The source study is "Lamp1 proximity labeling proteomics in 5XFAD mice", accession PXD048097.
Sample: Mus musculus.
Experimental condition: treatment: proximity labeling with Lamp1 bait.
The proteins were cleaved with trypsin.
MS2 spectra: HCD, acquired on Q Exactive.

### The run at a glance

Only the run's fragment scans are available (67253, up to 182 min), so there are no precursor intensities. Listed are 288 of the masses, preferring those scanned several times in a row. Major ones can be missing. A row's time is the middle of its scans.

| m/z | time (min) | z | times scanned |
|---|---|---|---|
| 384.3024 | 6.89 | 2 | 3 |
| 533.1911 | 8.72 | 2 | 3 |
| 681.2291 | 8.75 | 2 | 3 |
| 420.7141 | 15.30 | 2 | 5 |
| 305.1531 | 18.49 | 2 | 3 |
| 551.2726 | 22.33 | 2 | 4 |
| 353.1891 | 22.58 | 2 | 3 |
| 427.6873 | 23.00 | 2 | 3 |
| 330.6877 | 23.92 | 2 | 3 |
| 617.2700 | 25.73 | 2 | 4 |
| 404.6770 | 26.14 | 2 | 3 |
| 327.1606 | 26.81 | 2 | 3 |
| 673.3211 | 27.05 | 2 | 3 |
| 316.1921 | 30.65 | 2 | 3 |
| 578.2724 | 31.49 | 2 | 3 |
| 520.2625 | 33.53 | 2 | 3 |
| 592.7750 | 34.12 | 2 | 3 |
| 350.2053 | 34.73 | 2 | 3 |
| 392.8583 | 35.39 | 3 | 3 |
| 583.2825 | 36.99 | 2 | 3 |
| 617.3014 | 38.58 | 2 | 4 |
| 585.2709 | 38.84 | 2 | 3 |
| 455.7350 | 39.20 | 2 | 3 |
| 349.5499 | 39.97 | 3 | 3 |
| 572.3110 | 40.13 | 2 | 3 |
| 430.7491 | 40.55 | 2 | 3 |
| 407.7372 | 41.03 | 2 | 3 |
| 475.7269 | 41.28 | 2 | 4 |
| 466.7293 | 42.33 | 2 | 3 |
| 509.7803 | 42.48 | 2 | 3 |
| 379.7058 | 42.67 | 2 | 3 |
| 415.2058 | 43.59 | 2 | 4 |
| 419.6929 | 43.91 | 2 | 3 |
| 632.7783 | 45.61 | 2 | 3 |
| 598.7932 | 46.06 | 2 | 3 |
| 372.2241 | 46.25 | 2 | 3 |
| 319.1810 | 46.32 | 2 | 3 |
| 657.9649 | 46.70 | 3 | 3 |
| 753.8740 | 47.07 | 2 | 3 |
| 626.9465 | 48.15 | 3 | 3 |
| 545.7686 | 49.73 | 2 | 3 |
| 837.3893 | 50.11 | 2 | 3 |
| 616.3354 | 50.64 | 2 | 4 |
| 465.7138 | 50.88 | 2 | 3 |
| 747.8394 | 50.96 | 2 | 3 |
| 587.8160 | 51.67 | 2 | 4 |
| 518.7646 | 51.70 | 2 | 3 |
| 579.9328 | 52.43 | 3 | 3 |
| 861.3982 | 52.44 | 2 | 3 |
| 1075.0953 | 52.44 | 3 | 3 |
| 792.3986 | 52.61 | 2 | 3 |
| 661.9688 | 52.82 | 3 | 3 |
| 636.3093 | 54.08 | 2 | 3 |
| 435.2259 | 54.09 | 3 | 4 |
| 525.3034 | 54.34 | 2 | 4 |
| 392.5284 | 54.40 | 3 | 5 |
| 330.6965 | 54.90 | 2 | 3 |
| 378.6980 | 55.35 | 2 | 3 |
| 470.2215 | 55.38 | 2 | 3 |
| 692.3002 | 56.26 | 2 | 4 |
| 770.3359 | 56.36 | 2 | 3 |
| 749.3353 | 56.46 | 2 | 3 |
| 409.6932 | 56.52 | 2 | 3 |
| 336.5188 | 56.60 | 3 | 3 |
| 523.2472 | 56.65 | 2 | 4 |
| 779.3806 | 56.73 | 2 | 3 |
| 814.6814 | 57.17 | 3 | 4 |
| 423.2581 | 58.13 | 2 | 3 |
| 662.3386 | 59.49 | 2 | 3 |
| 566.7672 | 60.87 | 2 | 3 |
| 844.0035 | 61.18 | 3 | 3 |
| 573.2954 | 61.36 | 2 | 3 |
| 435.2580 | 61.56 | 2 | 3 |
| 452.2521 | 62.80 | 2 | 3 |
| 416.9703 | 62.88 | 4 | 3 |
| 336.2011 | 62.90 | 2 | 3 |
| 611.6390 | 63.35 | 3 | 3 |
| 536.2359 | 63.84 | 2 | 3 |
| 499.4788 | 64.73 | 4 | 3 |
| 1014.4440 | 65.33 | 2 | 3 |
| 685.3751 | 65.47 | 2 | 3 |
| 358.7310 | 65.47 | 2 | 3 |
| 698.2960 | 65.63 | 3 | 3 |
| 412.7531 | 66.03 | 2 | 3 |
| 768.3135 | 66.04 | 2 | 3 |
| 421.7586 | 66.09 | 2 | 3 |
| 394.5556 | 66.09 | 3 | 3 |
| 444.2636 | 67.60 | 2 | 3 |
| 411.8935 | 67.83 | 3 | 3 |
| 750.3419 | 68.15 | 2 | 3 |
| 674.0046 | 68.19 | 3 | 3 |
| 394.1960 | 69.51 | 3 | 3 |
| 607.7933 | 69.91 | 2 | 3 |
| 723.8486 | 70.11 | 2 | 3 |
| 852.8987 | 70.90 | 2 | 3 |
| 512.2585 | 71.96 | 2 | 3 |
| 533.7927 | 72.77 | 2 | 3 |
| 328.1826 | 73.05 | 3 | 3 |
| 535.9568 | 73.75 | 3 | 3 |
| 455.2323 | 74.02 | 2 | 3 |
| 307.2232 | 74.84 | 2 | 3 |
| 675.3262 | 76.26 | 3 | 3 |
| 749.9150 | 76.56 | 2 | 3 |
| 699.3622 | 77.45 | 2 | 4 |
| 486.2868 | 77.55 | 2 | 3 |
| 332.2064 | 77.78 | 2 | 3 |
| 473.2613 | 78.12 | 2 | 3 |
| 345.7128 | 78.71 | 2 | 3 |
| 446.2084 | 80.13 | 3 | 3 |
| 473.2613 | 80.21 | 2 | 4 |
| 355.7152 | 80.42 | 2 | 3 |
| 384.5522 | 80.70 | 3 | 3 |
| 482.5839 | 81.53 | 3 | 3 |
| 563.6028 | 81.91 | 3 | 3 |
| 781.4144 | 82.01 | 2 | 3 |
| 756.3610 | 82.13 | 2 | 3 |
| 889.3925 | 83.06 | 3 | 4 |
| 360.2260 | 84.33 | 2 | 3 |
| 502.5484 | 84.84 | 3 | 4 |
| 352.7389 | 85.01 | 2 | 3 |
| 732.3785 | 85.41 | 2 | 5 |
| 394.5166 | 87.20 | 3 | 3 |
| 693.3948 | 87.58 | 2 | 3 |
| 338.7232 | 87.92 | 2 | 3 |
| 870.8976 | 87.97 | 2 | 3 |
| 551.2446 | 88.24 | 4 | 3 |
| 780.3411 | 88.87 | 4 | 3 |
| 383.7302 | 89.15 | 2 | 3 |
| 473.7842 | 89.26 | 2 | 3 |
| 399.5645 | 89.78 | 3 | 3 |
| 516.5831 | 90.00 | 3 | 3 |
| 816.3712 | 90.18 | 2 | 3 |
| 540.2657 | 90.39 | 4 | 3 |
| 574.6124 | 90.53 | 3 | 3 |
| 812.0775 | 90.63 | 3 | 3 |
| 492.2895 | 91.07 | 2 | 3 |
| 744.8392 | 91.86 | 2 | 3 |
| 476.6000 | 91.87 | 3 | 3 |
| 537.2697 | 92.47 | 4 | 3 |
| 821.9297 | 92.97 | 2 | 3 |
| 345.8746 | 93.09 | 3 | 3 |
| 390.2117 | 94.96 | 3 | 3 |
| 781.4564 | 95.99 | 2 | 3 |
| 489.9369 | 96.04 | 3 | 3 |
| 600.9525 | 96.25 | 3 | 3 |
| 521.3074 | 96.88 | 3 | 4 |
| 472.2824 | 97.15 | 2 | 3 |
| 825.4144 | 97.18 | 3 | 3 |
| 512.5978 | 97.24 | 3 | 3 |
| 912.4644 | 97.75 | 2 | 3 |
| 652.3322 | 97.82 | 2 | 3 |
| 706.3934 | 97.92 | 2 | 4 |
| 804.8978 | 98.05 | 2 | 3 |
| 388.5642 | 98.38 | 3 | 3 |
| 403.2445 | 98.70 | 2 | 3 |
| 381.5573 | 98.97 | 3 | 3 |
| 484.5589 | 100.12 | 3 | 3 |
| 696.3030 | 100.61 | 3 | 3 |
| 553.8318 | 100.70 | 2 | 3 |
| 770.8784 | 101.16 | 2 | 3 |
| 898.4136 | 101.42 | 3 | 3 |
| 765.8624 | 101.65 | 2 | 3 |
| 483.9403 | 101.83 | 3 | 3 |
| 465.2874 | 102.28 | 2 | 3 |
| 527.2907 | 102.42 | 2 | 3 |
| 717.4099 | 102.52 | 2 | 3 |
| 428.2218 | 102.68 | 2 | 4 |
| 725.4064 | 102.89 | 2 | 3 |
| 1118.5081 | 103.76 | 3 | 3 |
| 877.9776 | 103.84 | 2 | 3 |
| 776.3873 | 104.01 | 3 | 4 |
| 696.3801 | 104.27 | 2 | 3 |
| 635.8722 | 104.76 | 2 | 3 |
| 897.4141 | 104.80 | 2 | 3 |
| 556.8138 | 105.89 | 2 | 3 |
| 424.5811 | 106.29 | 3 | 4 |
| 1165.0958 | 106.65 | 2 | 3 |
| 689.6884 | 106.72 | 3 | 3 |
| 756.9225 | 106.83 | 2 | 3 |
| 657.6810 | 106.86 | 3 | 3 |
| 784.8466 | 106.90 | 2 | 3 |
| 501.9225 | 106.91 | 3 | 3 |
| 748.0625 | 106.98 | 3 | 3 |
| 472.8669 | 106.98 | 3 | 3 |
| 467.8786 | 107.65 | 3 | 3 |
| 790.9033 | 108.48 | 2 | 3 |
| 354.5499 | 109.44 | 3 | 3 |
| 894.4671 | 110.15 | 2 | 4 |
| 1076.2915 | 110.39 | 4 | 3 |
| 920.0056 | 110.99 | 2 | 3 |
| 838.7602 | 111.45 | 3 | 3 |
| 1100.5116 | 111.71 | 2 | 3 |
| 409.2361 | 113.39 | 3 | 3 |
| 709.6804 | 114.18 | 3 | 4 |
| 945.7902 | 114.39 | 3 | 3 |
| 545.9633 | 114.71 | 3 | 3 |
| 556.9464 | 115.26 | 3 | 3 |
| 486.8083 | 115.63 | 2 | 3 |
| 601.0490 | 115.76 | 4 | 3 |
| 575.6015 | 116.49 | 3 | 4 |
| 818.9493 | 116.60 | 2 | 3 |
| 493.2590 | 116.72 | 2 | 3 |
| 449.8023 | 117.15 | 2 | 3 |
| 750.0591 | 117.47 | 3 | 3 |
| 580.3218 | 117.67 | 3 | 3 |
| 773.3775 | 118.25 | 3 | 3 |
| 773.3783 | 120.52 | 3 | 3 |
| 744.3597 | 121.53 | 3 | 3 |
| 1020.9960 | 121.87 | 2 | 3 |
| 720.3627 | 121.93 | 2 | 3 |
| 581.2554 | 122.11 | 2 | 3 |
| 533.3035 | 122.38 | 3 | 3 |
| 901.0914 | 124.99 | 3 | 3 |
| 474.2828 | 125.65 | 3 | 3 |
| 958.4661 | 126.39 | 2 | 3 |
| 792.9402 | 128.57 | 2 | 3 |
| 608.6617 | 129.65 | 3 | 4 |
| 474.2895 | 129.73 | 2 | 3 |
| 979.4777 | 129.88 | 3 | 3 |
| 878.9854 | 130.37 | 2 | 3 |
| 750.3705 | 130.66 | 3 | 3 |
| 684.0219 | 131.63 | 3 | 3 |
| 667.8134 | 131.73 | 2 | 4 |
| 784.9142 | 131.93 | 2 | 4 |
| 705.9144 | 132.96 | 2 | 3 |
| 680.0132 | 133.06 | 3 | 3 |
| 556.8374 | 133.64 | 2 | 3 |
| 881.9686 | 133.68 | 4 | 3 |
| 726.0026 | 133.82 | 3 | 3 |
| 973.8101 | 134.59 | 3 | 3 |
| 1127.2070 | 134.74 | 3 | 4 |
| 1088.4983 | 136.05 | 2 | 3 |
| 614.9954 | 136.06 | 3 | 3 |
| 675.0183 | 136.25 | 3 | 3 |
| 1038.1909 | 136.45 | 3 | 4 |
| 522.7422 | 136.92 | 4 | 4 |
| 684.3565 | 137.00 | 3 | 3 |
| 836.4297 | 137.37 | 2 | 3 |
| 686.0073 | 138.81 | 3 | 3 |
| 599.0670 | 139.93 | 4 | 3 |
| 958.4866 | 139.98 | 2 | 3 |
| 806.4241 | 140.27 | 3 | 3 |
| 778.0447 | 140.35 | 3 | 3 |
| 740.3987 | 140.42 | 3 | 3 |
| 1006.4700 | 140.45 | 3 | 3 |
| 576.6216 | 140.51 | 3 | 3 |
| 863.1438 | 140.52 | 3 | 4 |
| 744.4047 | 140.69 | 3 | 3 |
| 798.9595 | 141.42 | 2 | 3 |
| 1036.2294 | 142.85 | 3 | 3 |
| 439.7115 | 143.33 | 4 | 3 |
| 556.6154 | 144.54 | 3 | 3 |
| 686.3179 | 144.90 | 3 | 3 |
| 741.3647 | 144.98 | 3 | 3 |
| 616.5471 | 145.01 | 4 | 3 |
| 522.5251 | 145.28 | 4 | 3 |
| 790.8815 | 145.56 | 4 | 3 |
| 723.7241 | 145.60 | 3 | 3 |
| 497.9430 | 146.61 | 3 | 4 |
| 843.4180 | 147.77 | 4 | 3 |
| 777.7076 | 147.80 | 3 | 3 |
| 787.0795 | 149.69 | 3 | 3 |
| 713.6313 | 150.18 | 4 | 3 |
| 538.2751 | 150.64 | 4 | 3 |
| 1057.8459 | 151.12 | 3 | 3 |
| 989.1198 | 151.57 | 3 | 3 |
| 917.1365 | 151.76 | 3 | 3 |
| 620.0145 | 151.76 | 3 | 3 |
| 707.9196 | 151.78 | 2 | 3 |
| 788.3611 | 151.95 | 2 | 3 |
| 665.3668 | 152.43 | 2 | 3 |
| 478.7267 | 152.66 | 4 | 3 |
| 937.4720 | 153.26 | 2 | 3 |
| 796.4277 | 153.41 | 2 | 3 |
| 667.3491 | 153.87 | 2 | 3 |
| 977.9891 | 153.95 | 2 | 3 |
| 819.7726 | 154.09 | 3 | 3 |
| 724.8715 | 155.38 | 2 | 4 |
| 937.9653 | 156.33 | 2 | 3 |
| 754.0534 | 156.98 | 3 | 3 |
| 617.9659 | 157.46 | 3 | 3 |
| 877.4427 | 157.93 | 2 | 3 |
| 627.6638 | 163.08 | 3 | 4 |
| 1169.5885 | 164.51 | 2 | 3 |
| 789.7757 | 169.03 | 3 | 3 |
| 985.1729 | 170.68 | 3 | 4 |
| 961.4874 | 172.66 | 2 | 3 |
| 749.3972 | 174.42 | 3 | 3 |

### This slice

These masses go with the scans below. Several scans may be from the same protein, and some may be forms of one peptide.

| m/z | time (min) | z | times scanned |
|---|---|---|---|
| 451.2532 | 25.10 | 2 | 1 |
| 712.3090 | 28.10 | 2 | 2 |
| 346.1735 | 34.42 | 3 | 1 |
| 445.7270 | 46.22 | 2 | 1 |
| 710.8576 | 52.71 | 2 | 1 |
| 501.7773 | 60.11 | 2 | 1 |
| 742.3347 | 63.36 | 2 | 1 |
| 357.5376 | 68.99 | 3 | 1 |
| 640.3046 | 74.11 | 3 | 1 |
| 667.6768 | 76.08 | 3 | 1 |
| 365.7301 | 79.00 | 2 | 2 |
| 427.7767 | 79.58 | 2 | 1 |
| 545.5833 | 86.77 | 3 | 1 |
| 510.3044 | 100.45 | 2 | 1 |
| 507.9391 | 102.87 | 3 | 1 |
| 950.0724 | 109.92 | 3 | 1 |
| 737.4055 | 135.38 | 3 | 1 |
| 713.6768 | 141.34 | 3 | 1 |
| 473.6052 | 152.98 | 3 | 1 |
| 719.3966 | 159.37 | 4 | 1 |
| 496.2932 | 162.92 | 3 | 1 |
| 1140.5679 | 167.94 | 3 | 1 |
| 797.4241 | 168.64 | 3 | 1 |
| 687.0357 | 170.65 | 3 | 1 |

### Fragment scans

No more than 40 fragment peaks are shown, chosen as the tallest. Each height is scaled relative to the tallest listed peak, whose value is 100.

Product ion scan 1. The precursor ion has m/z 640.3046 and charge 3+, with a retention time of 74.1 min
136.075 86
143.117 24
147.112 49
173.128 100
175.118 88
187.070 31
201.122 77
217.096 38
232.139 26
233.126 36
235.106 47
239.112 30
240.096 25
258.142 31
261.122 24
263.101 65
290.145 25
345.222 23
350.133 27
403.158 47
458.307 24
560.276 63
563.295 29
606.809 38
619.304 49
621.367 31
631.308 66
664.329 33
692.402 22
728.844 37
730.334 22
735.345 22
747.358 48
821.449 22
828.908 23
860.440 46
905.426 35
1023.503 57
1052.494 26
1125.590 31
Top hit: FDSLEDSPEEREPLQK
Confidence: high
Could also be: nothing close
Labelled peaks:
b2	263.101
y1	147.112
a2	235.106
y10++	606.809
y12++	728.844
y11++	664.329
y2-NH3	258.142
y9	1125.590
y9++	563.295
b3	350.133
y14++	828.908

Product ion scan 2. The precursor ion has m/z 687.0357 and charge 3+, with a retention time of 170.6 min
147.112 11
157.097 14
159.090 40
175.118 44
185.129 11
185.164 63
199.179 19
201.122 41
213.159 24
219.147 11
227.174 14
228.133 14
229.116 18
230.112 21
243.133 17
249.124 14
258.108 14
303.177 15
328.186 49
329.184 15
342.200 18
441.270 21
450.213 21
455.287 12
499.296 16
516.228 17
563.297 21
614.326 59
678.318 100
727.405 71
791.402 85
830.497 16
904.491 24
Top hit: LVDLLGWTQELLDLM[+15.9949]QR
Confidence: very high
Could also be: nothing close
Labelled peaks:
y5	678.318
y6	791.402
y6-CH4SO	727.405
a2	185.164
y5-CH4SO	614.326
b3	328.186
y1	175.118
internal-DL-CO	201.122
imm(W)	159.090
b2	213.159
y7	904.491
y4	563.297
y3	450.213
b4	441.270
internal-TQ	230.112
internal-LL-CO	199.179
internal-DLL	342.200
internal-DL	229.116
internal-EL	243.133
y4-CH4SO	499.296
y2	303.177
internal-LL	227.174
internal-QE	258.108
internal-LLDL	455.287

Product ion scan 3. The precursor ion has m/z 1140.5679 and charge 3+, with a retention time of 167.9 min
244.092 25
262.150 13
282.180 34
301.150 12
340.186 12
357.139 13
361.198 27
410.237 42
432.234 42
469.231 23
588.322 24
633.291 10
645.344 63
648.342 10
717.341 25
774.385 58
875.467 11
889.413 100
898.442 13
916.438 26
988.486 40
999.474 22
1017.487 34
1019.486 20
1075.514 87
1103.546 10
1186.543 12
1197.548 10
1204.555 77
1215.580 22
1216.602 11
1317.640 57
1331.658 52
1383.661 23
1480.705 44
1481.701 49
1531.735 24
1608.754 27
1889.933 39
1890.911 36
Top hit: AQTPIEEFTPTPAFPALQYLESVDEGGVAWR
Confidence: very high
Could also be: nothing close
Labelled peaks:
y8	889.413
y10	1075.514
y11	1204.555
y6	645.344
y7	774.385
y12	1317.640
y13 13C	1481.701
y13	1480.705
y3	432.234
internal-PALQ	410.237
y9	988.486
y17	1889.933
b9	1017.487
internal-PAL	282.180
y2	361.198
y14	1608.754
b8	916.438
internal-PIEEFT	717.341
internal-EGG	244.092
y5	588.322
b13	1383.661
internal-PIEE	469.231
b11	1215.580
b9-H2O	999.474
y11-H2O	1186.543
internal-PIE	340.186
b3	301.150

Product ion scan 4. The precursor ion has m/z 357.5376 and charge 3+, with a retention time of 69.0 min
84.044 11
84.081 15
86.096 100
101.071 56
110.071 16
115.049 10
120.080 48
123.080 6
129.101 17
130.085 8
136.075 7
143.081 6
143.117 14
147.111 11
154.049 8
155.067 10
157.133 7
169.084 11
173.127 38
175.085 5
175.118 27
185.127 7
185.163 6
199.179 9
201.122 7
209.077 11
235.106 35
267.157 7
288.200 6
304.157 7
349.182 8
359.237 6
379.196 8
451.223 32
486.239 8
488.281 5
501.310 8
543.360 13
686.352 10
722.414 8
Top hit: SLLASLHSSR
Confidence: very high
Could also be: nothing close
Labelled peaks:
imm(L/I)	86.096
a2	173.127
y1	175.118
imm(H)	110.071
y6	686.352
y7++	379.196
y3	349.182
y4	486.239
b7	722.414
b2	201.122

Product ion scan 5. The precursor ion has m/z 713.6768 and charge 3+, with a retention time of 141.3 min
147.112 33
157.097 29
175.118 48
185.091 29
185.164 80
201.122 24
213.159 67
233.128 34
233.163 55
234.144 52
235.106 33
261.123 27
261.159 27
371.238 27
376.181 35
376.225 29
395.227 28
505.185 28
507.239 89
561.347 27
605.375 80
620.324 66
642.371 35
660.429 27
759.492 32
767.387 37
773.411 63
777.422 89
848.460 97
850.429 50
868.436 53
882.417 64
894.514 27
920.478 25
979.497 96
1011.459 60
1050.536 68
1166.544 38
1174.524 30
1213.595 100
Top hit: SPPLLGSESPYEDFLSADSK
Confidence: very high
Could also be: nothing close
Labelled peaks:
y5	507.239
y6	620.324
y8	882.417
y9	1011.459
b9	868.436
y2	234.144
b9-H2O	850.429
y7	767.387
y1	147.112
y10	1174.524
b2	185.091
a2	157.097
b4	395.227

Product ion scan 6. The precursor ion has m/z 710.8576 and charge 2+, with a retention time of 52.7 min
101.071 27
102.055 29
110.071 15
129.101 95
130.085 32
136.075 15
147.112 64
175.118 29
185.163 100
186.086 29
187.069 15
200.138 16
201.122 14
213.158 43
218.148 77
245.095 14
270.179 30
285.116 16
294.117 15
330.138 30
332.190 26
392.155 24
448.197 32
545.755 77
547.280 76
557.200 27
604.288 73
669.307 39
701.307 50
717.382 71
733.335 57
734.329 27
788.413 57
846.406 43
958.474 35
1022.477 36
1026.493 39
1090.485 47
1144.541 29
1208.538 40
Top hit: VLGESM[+15.9949]AGISQNAK
Confidence: very high
Could also be: nothing close
Labelled peaks:
a2	185.163
y1-H2O	129.101
y2	218.148
y5	547.280
y7	717.382
y1	147.112
y8	788.413
b2	213.158
y12	1208.538
y10	1022.477
y1-NH3	130.085
b3	270.179
imm(E)	102.055
imm(Q)	101.071
y3	332.190
y2-H2O	200.138
internal-GE	187.069
y2-NH3	201.122
Further peaks fit a co-eluting peptide: QGGSPM[+15.9949]IEGVDDAK, 2+, precursor 710.32. Ions: b2 186.086, b4 330.138, y4 448.197, y6 604.288, y7 733.335

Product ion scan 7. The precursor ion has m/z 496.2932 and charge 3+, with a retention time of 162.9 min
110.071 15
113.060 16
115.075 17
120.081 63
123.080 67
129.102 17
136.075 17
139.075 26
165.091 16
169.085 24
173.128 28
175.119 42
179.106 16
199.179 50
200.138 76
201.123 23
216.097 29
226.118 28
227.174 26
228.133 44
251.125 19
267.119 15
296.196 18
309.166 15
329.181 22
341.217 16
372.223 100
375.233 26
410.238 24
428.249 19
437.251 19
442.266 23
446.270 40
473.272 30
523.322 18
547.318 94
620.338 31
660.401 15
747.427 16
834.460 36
Top hit: NIISLLNVFTPQK
Confidence: very high
Could also be: nothing close
Labelled peaks:
y3	372.223
a2	200.138
imm(F)	120.081
b2	228.133
y5	620.338
y4	473.272
b4-H2O	410.238
b4	428.249
b5-H2O	523.322
y1-H2O	129.102
b3	341.217

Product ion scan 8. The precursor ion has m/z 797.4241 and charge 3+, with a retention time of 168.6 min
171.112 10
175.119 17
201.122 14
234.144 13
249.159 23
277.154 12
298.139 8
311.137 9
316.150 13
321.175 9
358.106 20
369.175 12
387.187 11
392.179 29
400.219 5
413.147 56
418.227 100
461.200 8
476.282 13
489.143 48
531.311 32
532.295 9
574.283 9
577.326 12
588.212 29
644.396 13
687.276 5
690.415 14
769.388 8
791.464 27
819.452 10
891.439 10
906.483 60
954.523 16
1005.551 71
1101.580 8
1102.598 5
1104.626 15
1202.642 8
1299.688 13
Top hit: IYDLSIDALSPTFYFLLPSSK
Confidence: very high
Could also be: nothing close
Labelled peaks:
y4	418.227
y5	531.311
b3	392.179
y7	791.464
a2	249.159
y8	954.523
internal-LS	201.122
y2	234.144
y6	644.396
internal-DLS	316.150
y11	1299.688
b2	277.154
internal-SIDA	387.187
b8	891.439
internal-FY	311.137
b5-H2O	574.283
y3	321.175
internal-PTFYFL	769.388
y9	1101.580
internal-DLS-H2O	298.139
y10	1202.642
y4-H2O	400.219

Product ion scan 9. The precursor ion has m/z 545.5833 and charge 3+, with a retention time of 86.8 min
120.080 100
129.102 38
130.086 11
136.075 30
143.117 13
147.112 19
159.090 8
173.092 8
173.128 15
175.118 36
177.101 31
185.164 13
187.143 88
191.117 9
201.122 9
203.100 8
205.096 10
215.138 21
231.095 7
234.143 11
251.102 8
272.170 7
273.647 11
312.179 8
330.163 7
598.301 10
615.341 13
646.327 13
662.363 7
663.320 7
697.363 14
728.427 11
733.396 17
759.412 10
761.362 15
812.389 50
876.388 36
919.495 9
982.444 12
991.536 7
Top hit: GFFATESSFDPHHR
Confidence: high
Could also be: nothing close
Labelled peaks:
imm(F)	120.080
y1	175.118
a2	177.101
y8	982.444
y4++	273.647
b2	205.096
y2	312.179

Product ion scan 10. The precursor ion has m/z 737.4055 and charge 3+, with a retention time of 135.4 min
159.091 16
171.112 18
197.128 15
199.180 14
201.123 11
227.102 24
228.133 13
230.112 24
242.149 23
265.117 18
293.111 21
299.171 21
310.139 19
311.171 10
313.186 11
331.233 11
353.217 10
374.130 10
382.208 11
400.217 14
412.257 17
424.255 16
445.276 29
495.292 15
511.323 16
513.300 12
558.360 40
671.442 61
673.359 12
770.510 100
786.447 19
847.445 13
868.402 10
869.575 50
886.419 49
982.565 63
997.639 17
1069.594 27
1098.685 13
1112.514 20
Top hit: LGAASLGSNDPETQVVLINAIK
Confidence: very high
Could also be: nothing close
Labelled peaks:
y7	770.510
y6	671.442
y8	869.575
b10	886.419
y5	558.360
y4	445.276
internal-TQ	230.112
internal-PE	227.102
b3	242.149
internal-INA	299.171
b12	1112.514
b2	171.112
y9	997.639
internal-LINA	412.257
b6-H2O	495.292
b5	400.217
internal-QV	228.133
y10	1098.685
b6	513.300
y3	331.233
internal-SL	201.123
b4	313.186
b5-H2O	382.208
internal-GSND	374.130

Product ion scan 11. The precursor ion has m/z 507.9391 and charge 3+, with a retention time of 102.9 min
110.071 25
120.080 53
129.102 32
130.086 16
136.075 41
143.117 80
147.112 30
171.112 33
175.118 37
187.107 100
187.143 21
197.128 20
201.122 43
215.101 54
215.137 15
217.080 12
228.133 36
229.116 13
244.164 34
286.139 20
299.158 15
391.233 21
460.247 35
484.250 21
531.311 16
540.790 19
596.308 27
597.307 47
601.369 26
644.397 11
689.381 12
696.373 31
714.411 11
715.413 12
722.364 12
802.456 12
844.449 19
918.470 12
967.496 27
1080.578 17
Top hit: DVVQLGDVVHGVER
Confidence: very high
Could also be: nothing close
Labelled peaks:
a2	187.107
internal-LG-CO	143.117
b2	215.101
y5	597.307
internal-VE-CO	201.122
y1	175.118
internal-VQ	228.133
y4	460.247
internal-LG	171.112
y6	696.373
y9	967.496
y11-NH3++	596.308
imm(H)	110.071
y9++	484.250
internal-LGD	286.139
y10++	540.790
y10	1080.578
y5++	299.158
internal-VE	229.116

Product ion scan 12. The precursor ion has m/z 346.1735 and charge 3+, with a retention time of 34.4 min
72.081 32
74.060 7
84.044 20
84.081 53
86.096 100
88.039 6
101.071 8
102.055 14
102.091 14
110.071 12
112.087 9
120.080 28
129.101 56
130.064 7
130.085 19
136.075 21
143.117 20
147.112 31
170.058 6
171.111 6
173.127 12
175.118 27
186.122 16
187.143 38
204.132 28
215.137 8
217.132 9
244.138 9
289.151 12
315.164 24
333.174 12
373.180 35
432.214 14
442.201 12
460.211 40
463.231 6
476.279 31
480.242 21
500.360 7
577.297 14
Top hit: RSESPFEGK
Confidence: very high
Could also be: nothing close
Labelled peaks:
y1-H2O	129.101
imm(K-NH3)	84.081
b4	460.211
b3	373.180
y1	147.112
imm(F)	120.080
y2	204.132
y3-H2O	315.164
y4	480.242
imm(E-H2O)	84.044
y1-NH3	130.085
y2-H2O	186.122
y5	577.297
a4	432.214
imm(E)	102.055
b4-H2O	442.201
y5++	289.151
y3	333.174
b2	244.138
imm(R-NH3)	112.087
y1++	74.060

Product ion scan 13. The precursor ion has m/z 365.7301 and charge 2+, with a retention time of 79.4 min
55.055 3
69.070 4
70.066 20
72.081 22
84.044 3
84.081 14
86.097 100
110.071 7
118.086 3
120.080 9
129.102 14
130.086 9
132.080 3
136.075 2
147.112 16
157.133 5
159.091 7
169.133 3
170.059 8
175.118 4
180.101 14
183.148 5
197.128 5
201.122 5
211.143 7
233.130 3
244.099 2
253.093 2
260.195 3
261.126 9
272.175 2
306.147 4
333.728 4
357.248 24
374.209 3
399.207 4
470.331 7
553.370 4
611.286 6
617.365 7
Top hit: no peptide assigned

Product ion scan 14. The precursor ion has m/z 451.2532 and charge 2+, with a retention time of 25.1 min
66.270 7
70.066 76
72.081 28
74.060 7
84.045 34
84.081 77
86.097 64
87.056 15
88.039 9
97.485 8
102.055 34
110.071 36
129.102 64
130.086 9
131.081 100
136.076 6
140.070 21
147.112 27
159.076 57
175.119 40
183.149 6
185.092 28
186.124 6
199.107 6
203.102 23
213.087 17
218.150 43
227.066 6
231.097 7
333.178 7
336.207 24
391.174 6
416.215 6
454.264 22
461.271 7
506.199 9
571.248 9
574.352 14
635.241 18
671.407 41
Top hit: ETPLKDAK
Confidence: very high
Could also be: nothing close
Labelled peaks:
imm(K-NH3)	84.081
imm(P)	70.066
y1-H2O	129.102
imm(L/I)	86.097
y2	218.150
y6	671.407
imm(E-H2O)	84.045
a1	102.055
y1	147.112
y6++	336.207
a2	203.102
internal-PLKD	454.264
b2-H2O	213.087
y5	574.352
imm(D)	88.039
y1-NH3	130.086
imm(T)	74.060
y4	461.271
y3	333.178
b2	231.097

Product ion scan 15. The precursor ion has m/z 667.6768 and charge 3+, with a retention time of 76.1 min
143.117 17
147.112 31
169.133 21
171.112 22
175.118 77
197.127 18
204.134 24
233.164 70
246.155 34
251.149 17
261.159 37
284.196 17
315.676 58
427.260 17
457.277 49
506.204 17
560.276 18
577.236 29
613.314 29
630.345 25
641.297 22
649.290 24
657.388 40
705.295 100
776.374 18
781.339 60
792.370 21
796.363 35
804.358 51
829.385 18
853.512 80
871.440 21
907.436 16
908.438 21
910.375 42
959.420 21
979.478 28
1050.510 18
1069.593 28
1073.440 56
Top hit: RM[+15.9949]SDAQVQTDPVSIGPVGK
Confidence: very high
Could also be: nothing close
Labelled peaks:
b6	705.295
y9	853.512
b7	804.358
y5	457.277
y7	657.388
y1	147.112
b5	577.236
y11	1069.593
y2	204.134
b6-CH4SO	641.297
b15-H2O++	792.370
a7	776.374
y9++	427.260
b4	506.204

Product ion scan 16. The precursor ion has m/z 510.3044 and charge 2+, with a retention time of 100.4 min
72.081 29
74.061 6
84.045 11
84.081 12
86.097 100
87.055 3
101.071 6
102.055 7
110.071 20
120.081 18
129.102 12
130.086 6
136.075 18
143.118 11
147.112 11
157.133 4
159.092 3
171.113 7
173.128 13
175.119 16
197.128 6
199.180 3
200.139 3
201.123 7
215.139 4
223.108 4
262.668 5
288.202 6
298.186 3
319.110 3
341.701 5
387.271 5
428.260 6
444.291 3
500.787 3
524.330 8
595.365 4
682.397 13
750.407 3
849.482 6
Top hit: [-17.0265]-QLISAHVLR
Confidence: very high
Could also be: nothing close
Labelled peaks:
imm(L/I)	86.097
imm(V)	72.081
imm(H)	110.071
y1	175.119
y6	682.397
internal-IS-CO	173.128
a1	84.045
y4	524.330
internal-IS	201.123
a2	197.128
y2	288.202
imm(Q)	101.071
y4++	262.668
y3	387.271
y6++	341.701
y5	595.365
y5++	298.186

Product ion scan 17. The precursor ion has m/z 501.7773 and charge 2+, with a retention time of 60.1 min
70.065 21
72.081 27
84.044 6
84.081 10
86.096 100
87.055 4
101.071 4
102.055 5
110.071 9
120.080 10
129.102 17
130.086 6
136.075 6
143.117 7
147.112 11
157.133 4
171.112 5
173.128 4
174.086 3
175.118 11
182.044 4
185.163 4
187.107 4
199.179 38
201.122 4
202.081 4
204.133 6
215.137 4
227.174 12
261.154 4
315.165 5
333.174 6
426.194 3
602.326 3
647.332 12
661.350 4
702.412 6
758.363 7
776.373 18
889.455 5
Top hit: not identified

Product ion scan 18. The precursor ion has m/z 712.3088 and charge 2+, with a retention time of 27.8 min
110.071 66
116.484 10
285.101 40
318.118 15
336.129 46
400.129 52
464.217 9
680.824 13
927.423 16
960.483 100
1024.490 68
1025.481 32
Top hit: HM[+15.9949]DPPPAPM[+15.9949]QDR
Confidence: high
Could also be: nothing close
Labelled peaks:
y9-CH4SO	960.483
y9	1024.490
imm(H)	110.071
b3	400.129
b3-CH4SO	336.129
b2	285.101
y8	927.423
y8++	464.217

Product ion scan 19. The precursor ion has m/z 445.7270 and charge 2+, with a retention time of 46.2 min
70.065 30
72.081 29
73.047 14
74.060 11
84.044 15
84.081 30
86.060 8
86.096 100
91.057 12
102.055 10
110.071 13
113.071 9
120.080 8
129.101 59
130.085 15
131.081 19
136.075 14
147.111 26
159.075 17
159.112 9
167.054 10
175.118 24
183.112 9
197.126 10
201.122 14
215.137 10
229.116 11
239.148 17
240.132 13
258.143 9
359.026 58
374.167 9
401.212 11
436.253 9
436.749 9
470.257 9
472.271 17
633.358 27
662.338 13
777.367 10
Top hit: KEEEVEK
Confidence: very low
Could also be: KEDLEEK (very low)
Labelled peaks (top candidate):
y1-H2O	129.101
imm(K-NH3)	84.081
imm(V)	72.081
y1	147.111
y1-NH3	130.085
imm(E-H2O)	84.044
b2-H2O	240.132
imm(E)	102.055
b2	258.143

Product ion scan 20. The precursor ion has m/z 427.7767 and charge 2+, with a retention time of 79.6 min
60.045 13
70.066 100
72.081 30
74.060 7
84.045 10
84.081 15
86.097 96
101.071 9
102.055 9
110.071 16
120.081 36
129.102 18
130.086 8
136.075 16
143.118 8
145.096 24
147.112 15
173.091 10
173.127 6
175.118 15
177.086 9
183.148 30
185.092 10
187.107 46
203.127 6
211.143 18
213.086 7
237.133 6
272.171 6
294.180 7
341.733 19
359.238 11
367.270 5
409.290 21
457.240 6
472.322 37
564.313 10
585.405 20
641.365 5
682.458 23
Top hit: TAPLILAR
Confidence: very high
Could also be: nothing close
Labelled peaks:
imm(P)	70.066
imm(L/I)	86.097
y4	472.322
internal-PL-CO	183.148
a2	145.096
y6	682.458
y5	585.405
y6++	341.733
internal-PL	211.143
y1	175.118
y3	359.238
b2	173.091
a1	74.060

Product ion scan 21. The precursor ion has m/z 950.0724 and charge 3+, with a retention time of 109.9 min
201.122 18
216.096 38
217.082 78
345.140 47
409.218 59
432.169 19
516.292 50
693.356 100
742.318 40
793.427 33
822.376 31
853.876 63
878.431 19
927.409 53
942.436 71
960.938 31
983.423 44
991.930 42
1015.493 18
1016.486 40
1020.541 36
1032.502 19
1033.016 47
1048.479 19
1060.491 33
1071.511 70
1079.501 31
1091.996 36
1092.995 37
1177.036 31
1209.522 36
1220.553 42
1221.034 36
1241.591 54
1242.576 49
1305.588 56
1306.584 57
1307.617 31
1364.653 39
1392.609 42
Top hit: SEQSSM[+15.9949]SIEFGQESPEHSLAM[+15.9949]DFSR
Confidence: very high
Could also be: nothing close
Labelled peaks:
b2	217.082
y8	942.436
y15++	853.876
y3	409.218
y11 13C	1306.584
y11	1305.588
y11-CH4SO	1241.591
y16++	927.409
b3	345.140
y17-NH3++	983.423
y12	1392.609
y17++	991.930
y6	742.318
internal-QS	216.096
y19++	1091.996
y9	1079.501
b4	432.169
y18++	1048.479
y8-CH4SO	878.431
y9-CH4SO	1015.493
internal-SI	201.122

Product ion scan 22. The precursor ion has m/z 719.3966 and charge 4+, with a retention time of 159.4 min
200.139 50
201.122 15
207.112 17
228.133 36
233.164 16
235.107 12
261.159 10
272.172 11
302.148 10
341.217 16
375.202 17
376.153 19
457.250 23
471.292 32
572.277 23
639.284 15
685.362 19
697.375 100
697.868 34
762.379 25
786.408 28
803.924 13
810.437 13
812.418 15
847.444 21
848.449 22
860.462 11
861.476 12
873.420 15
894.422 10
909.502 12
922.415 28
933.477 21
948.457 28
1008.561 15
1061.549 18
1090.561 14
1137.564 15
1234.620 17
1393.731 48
Top hit: NLISPDLGVVFLNVPENLKDPEPNIK
Confidence: high
Could also be: nothing close
Labelled peaks:
y6	697.375
a2	200.139
y12	1393.731
b2	228.133
y4	471.292
internal-FLN	375.202
b3	341.217
internal-FL-CO	233.164
b10	1008.561
internal-IS	201.122
y7	812.418
y14++	803.924
b8	810.437
b9	909.502
y15++	860.462
internal-FL	261.159

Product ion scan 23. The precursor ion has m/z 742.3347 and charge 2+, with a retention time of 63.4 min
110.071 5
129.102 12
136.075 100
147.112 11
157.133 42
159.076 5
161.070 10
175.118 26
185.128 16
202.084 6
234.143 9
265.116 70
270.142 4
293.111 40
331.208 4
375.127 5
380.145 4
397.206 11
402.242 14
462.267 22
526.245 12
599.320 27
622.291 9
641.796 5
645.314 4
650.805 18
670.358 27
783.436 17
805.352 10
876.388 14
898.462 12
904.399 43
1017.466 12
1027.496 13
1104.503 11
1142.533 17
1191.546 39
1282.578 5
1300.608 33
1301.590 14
Top hit: YESSLYSQEYSK
Confidence: very high
Could also be: nothing close
Labelled peaks:
imm(Y)	136.075
a2	265.116
y7	904.399
b2	293.111
y10	1191.546
y1-H2O	129.102
y4	526.245
y1	147.112
y9	1104.503
y3	397.206
y2	234.143
b3	380.145

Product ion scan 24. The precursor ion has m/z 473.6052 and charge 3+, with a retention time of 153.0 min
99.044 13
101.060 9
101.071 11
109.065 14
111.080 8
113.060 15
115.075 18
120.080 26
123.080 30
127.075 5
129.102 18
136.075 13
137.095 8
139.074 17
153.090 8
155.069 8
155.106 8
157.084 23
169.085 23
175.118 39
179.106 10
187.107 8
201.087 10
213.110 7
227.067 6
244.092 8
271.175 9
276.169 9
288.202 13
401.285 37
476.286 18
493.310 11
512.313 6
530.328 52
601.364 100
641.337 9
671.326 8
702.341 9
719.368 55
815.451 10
Top hit: KFSLQDVAELLR
Confidence: very high
Could also be: nothing close
Labelled peaks:
y5	601.364
b6	719.368
y4	530.328
y1	175.118
y3	401.285
imm(F)	120.080
b4	476.286
y2	288.202
imm(Q)	101.071
y7	815.451
internal-AE	201.087
b2	276.169
y2-NH3	271.175
b6-NH3	702.341
internal-QD	244.092
y4-H2O	512.313

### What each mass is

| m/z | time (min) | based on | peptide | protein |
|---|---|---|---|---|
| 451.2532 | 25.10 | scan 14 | ETPLKDAK | Map1b |
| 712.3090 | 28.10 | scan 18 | HM[+15.9949]DPPPAPM[+15.9949]QDR | Map1b |
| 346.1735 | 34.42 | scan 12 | RSESPFEGK | Map1b |
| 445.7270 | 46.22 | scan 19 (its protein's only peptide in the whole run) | KEEEVEK (only a guess) | Cngb1, if the peptide is right (rests on one peptide) |
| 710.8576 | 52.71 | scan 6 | VLGESM[+15.9949]AGISQNAK | Tln2 |
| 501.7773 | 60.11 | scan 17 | unlabelled | - |
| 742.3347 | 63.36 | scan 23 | YESSLYSQEYSK | Map1b |
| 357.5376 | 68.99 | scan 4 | SLLASLHSSR | Ubr4 |
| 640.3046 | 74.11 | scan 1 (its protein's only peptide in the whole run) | FDSLEDSPEEREPLQK | Sdhaf4 (rests on one peptide) |
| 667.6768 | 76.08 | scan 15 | RM[+15.9949]SDAQVQTDPVSIGPVGK | Bcas1 |
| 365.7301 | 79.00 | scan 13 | unlabelled | - |
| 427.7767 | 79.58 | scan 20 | TAPLILAR | Ubr4 |
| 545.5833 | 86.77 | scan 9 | GFFATESSFDPHHR | Shank1 |
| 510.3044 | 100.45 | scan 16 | [-17.0265]-QLISAHVLR | Ubr4 |
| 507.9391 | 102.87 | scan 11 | DVVQLGDVVHGVER | Sirt3 |
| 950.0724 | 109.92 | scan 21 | SEQSSM[+15.9949]SIEFGQESPEHSLAM[+15.9949]DFSR | Map1b |
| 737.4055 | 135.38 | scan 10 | LGAASLGSNDPETQVVLINAIK | Tln2 |
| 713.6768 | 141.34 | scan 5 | SPPLLGSESPYEDFLSADSK | Map1b |
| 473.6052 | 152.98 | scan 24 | KFSLQDVAELLR | Sirt3 |
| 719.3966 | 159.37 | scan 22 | NLISPDLGVVFLNVPENLKDPEPNIK | Map1b |
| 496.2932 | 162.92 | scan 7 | NIISLLNVFTPQK | Mapk10 (or a close relative) |
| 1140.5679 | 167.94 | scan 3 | AQTPIEEFTPTPAFPALQYLESVDEGGVAWR | Shank1 |
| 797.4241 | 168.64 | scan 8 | IYDLSIDALSPTFYFLLPSSK | Ubr4 |
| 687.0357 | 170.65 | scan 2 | LVDLLGWTQELLDLM[+15.9949]QR | Sirt3 |

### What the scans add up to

- Scans 2, 11 and 24: 3 peptides of NAD-dependent protein deacetylase sirtuin-3 (Sirt3, Q8R104). These scans cover residues 57-68 and 294-324 of its 334 residues.
- Scans 3 and 9: 2 peptides of SH3 and multiple ankyrin repeat domains protein 1 (Shank1, D3YZU1). These scans cover residues 683-713 and 862-875 of its 2167 residues.
- Scans 4, 8, 16 and 20: 4 peptides of E3 ubiquitin-protein ligase UBR4 (Ubr4, A2AN08). These scans cover residues 850-857, 1885-1893, 2023-2043 and 2525-2534 of its 5180 residues.
- Scans 5, 12, 14, 18, 21, 22 and 23: 7 peptides of Microtubule-associated protein 1B (Map1b, P14873). These scans cover residues 348-373, 701-708, 1162-1173, 1395-1414, 1419-1427, 1636-1660 and 2193-2204 of its 2464 residues.
- Scans 6 and 10: 2 peptides of Talin-2 (Tln2, Q71LX4). These scans cover residues 1405-1418 and 1976-1997 of its 2375 residues.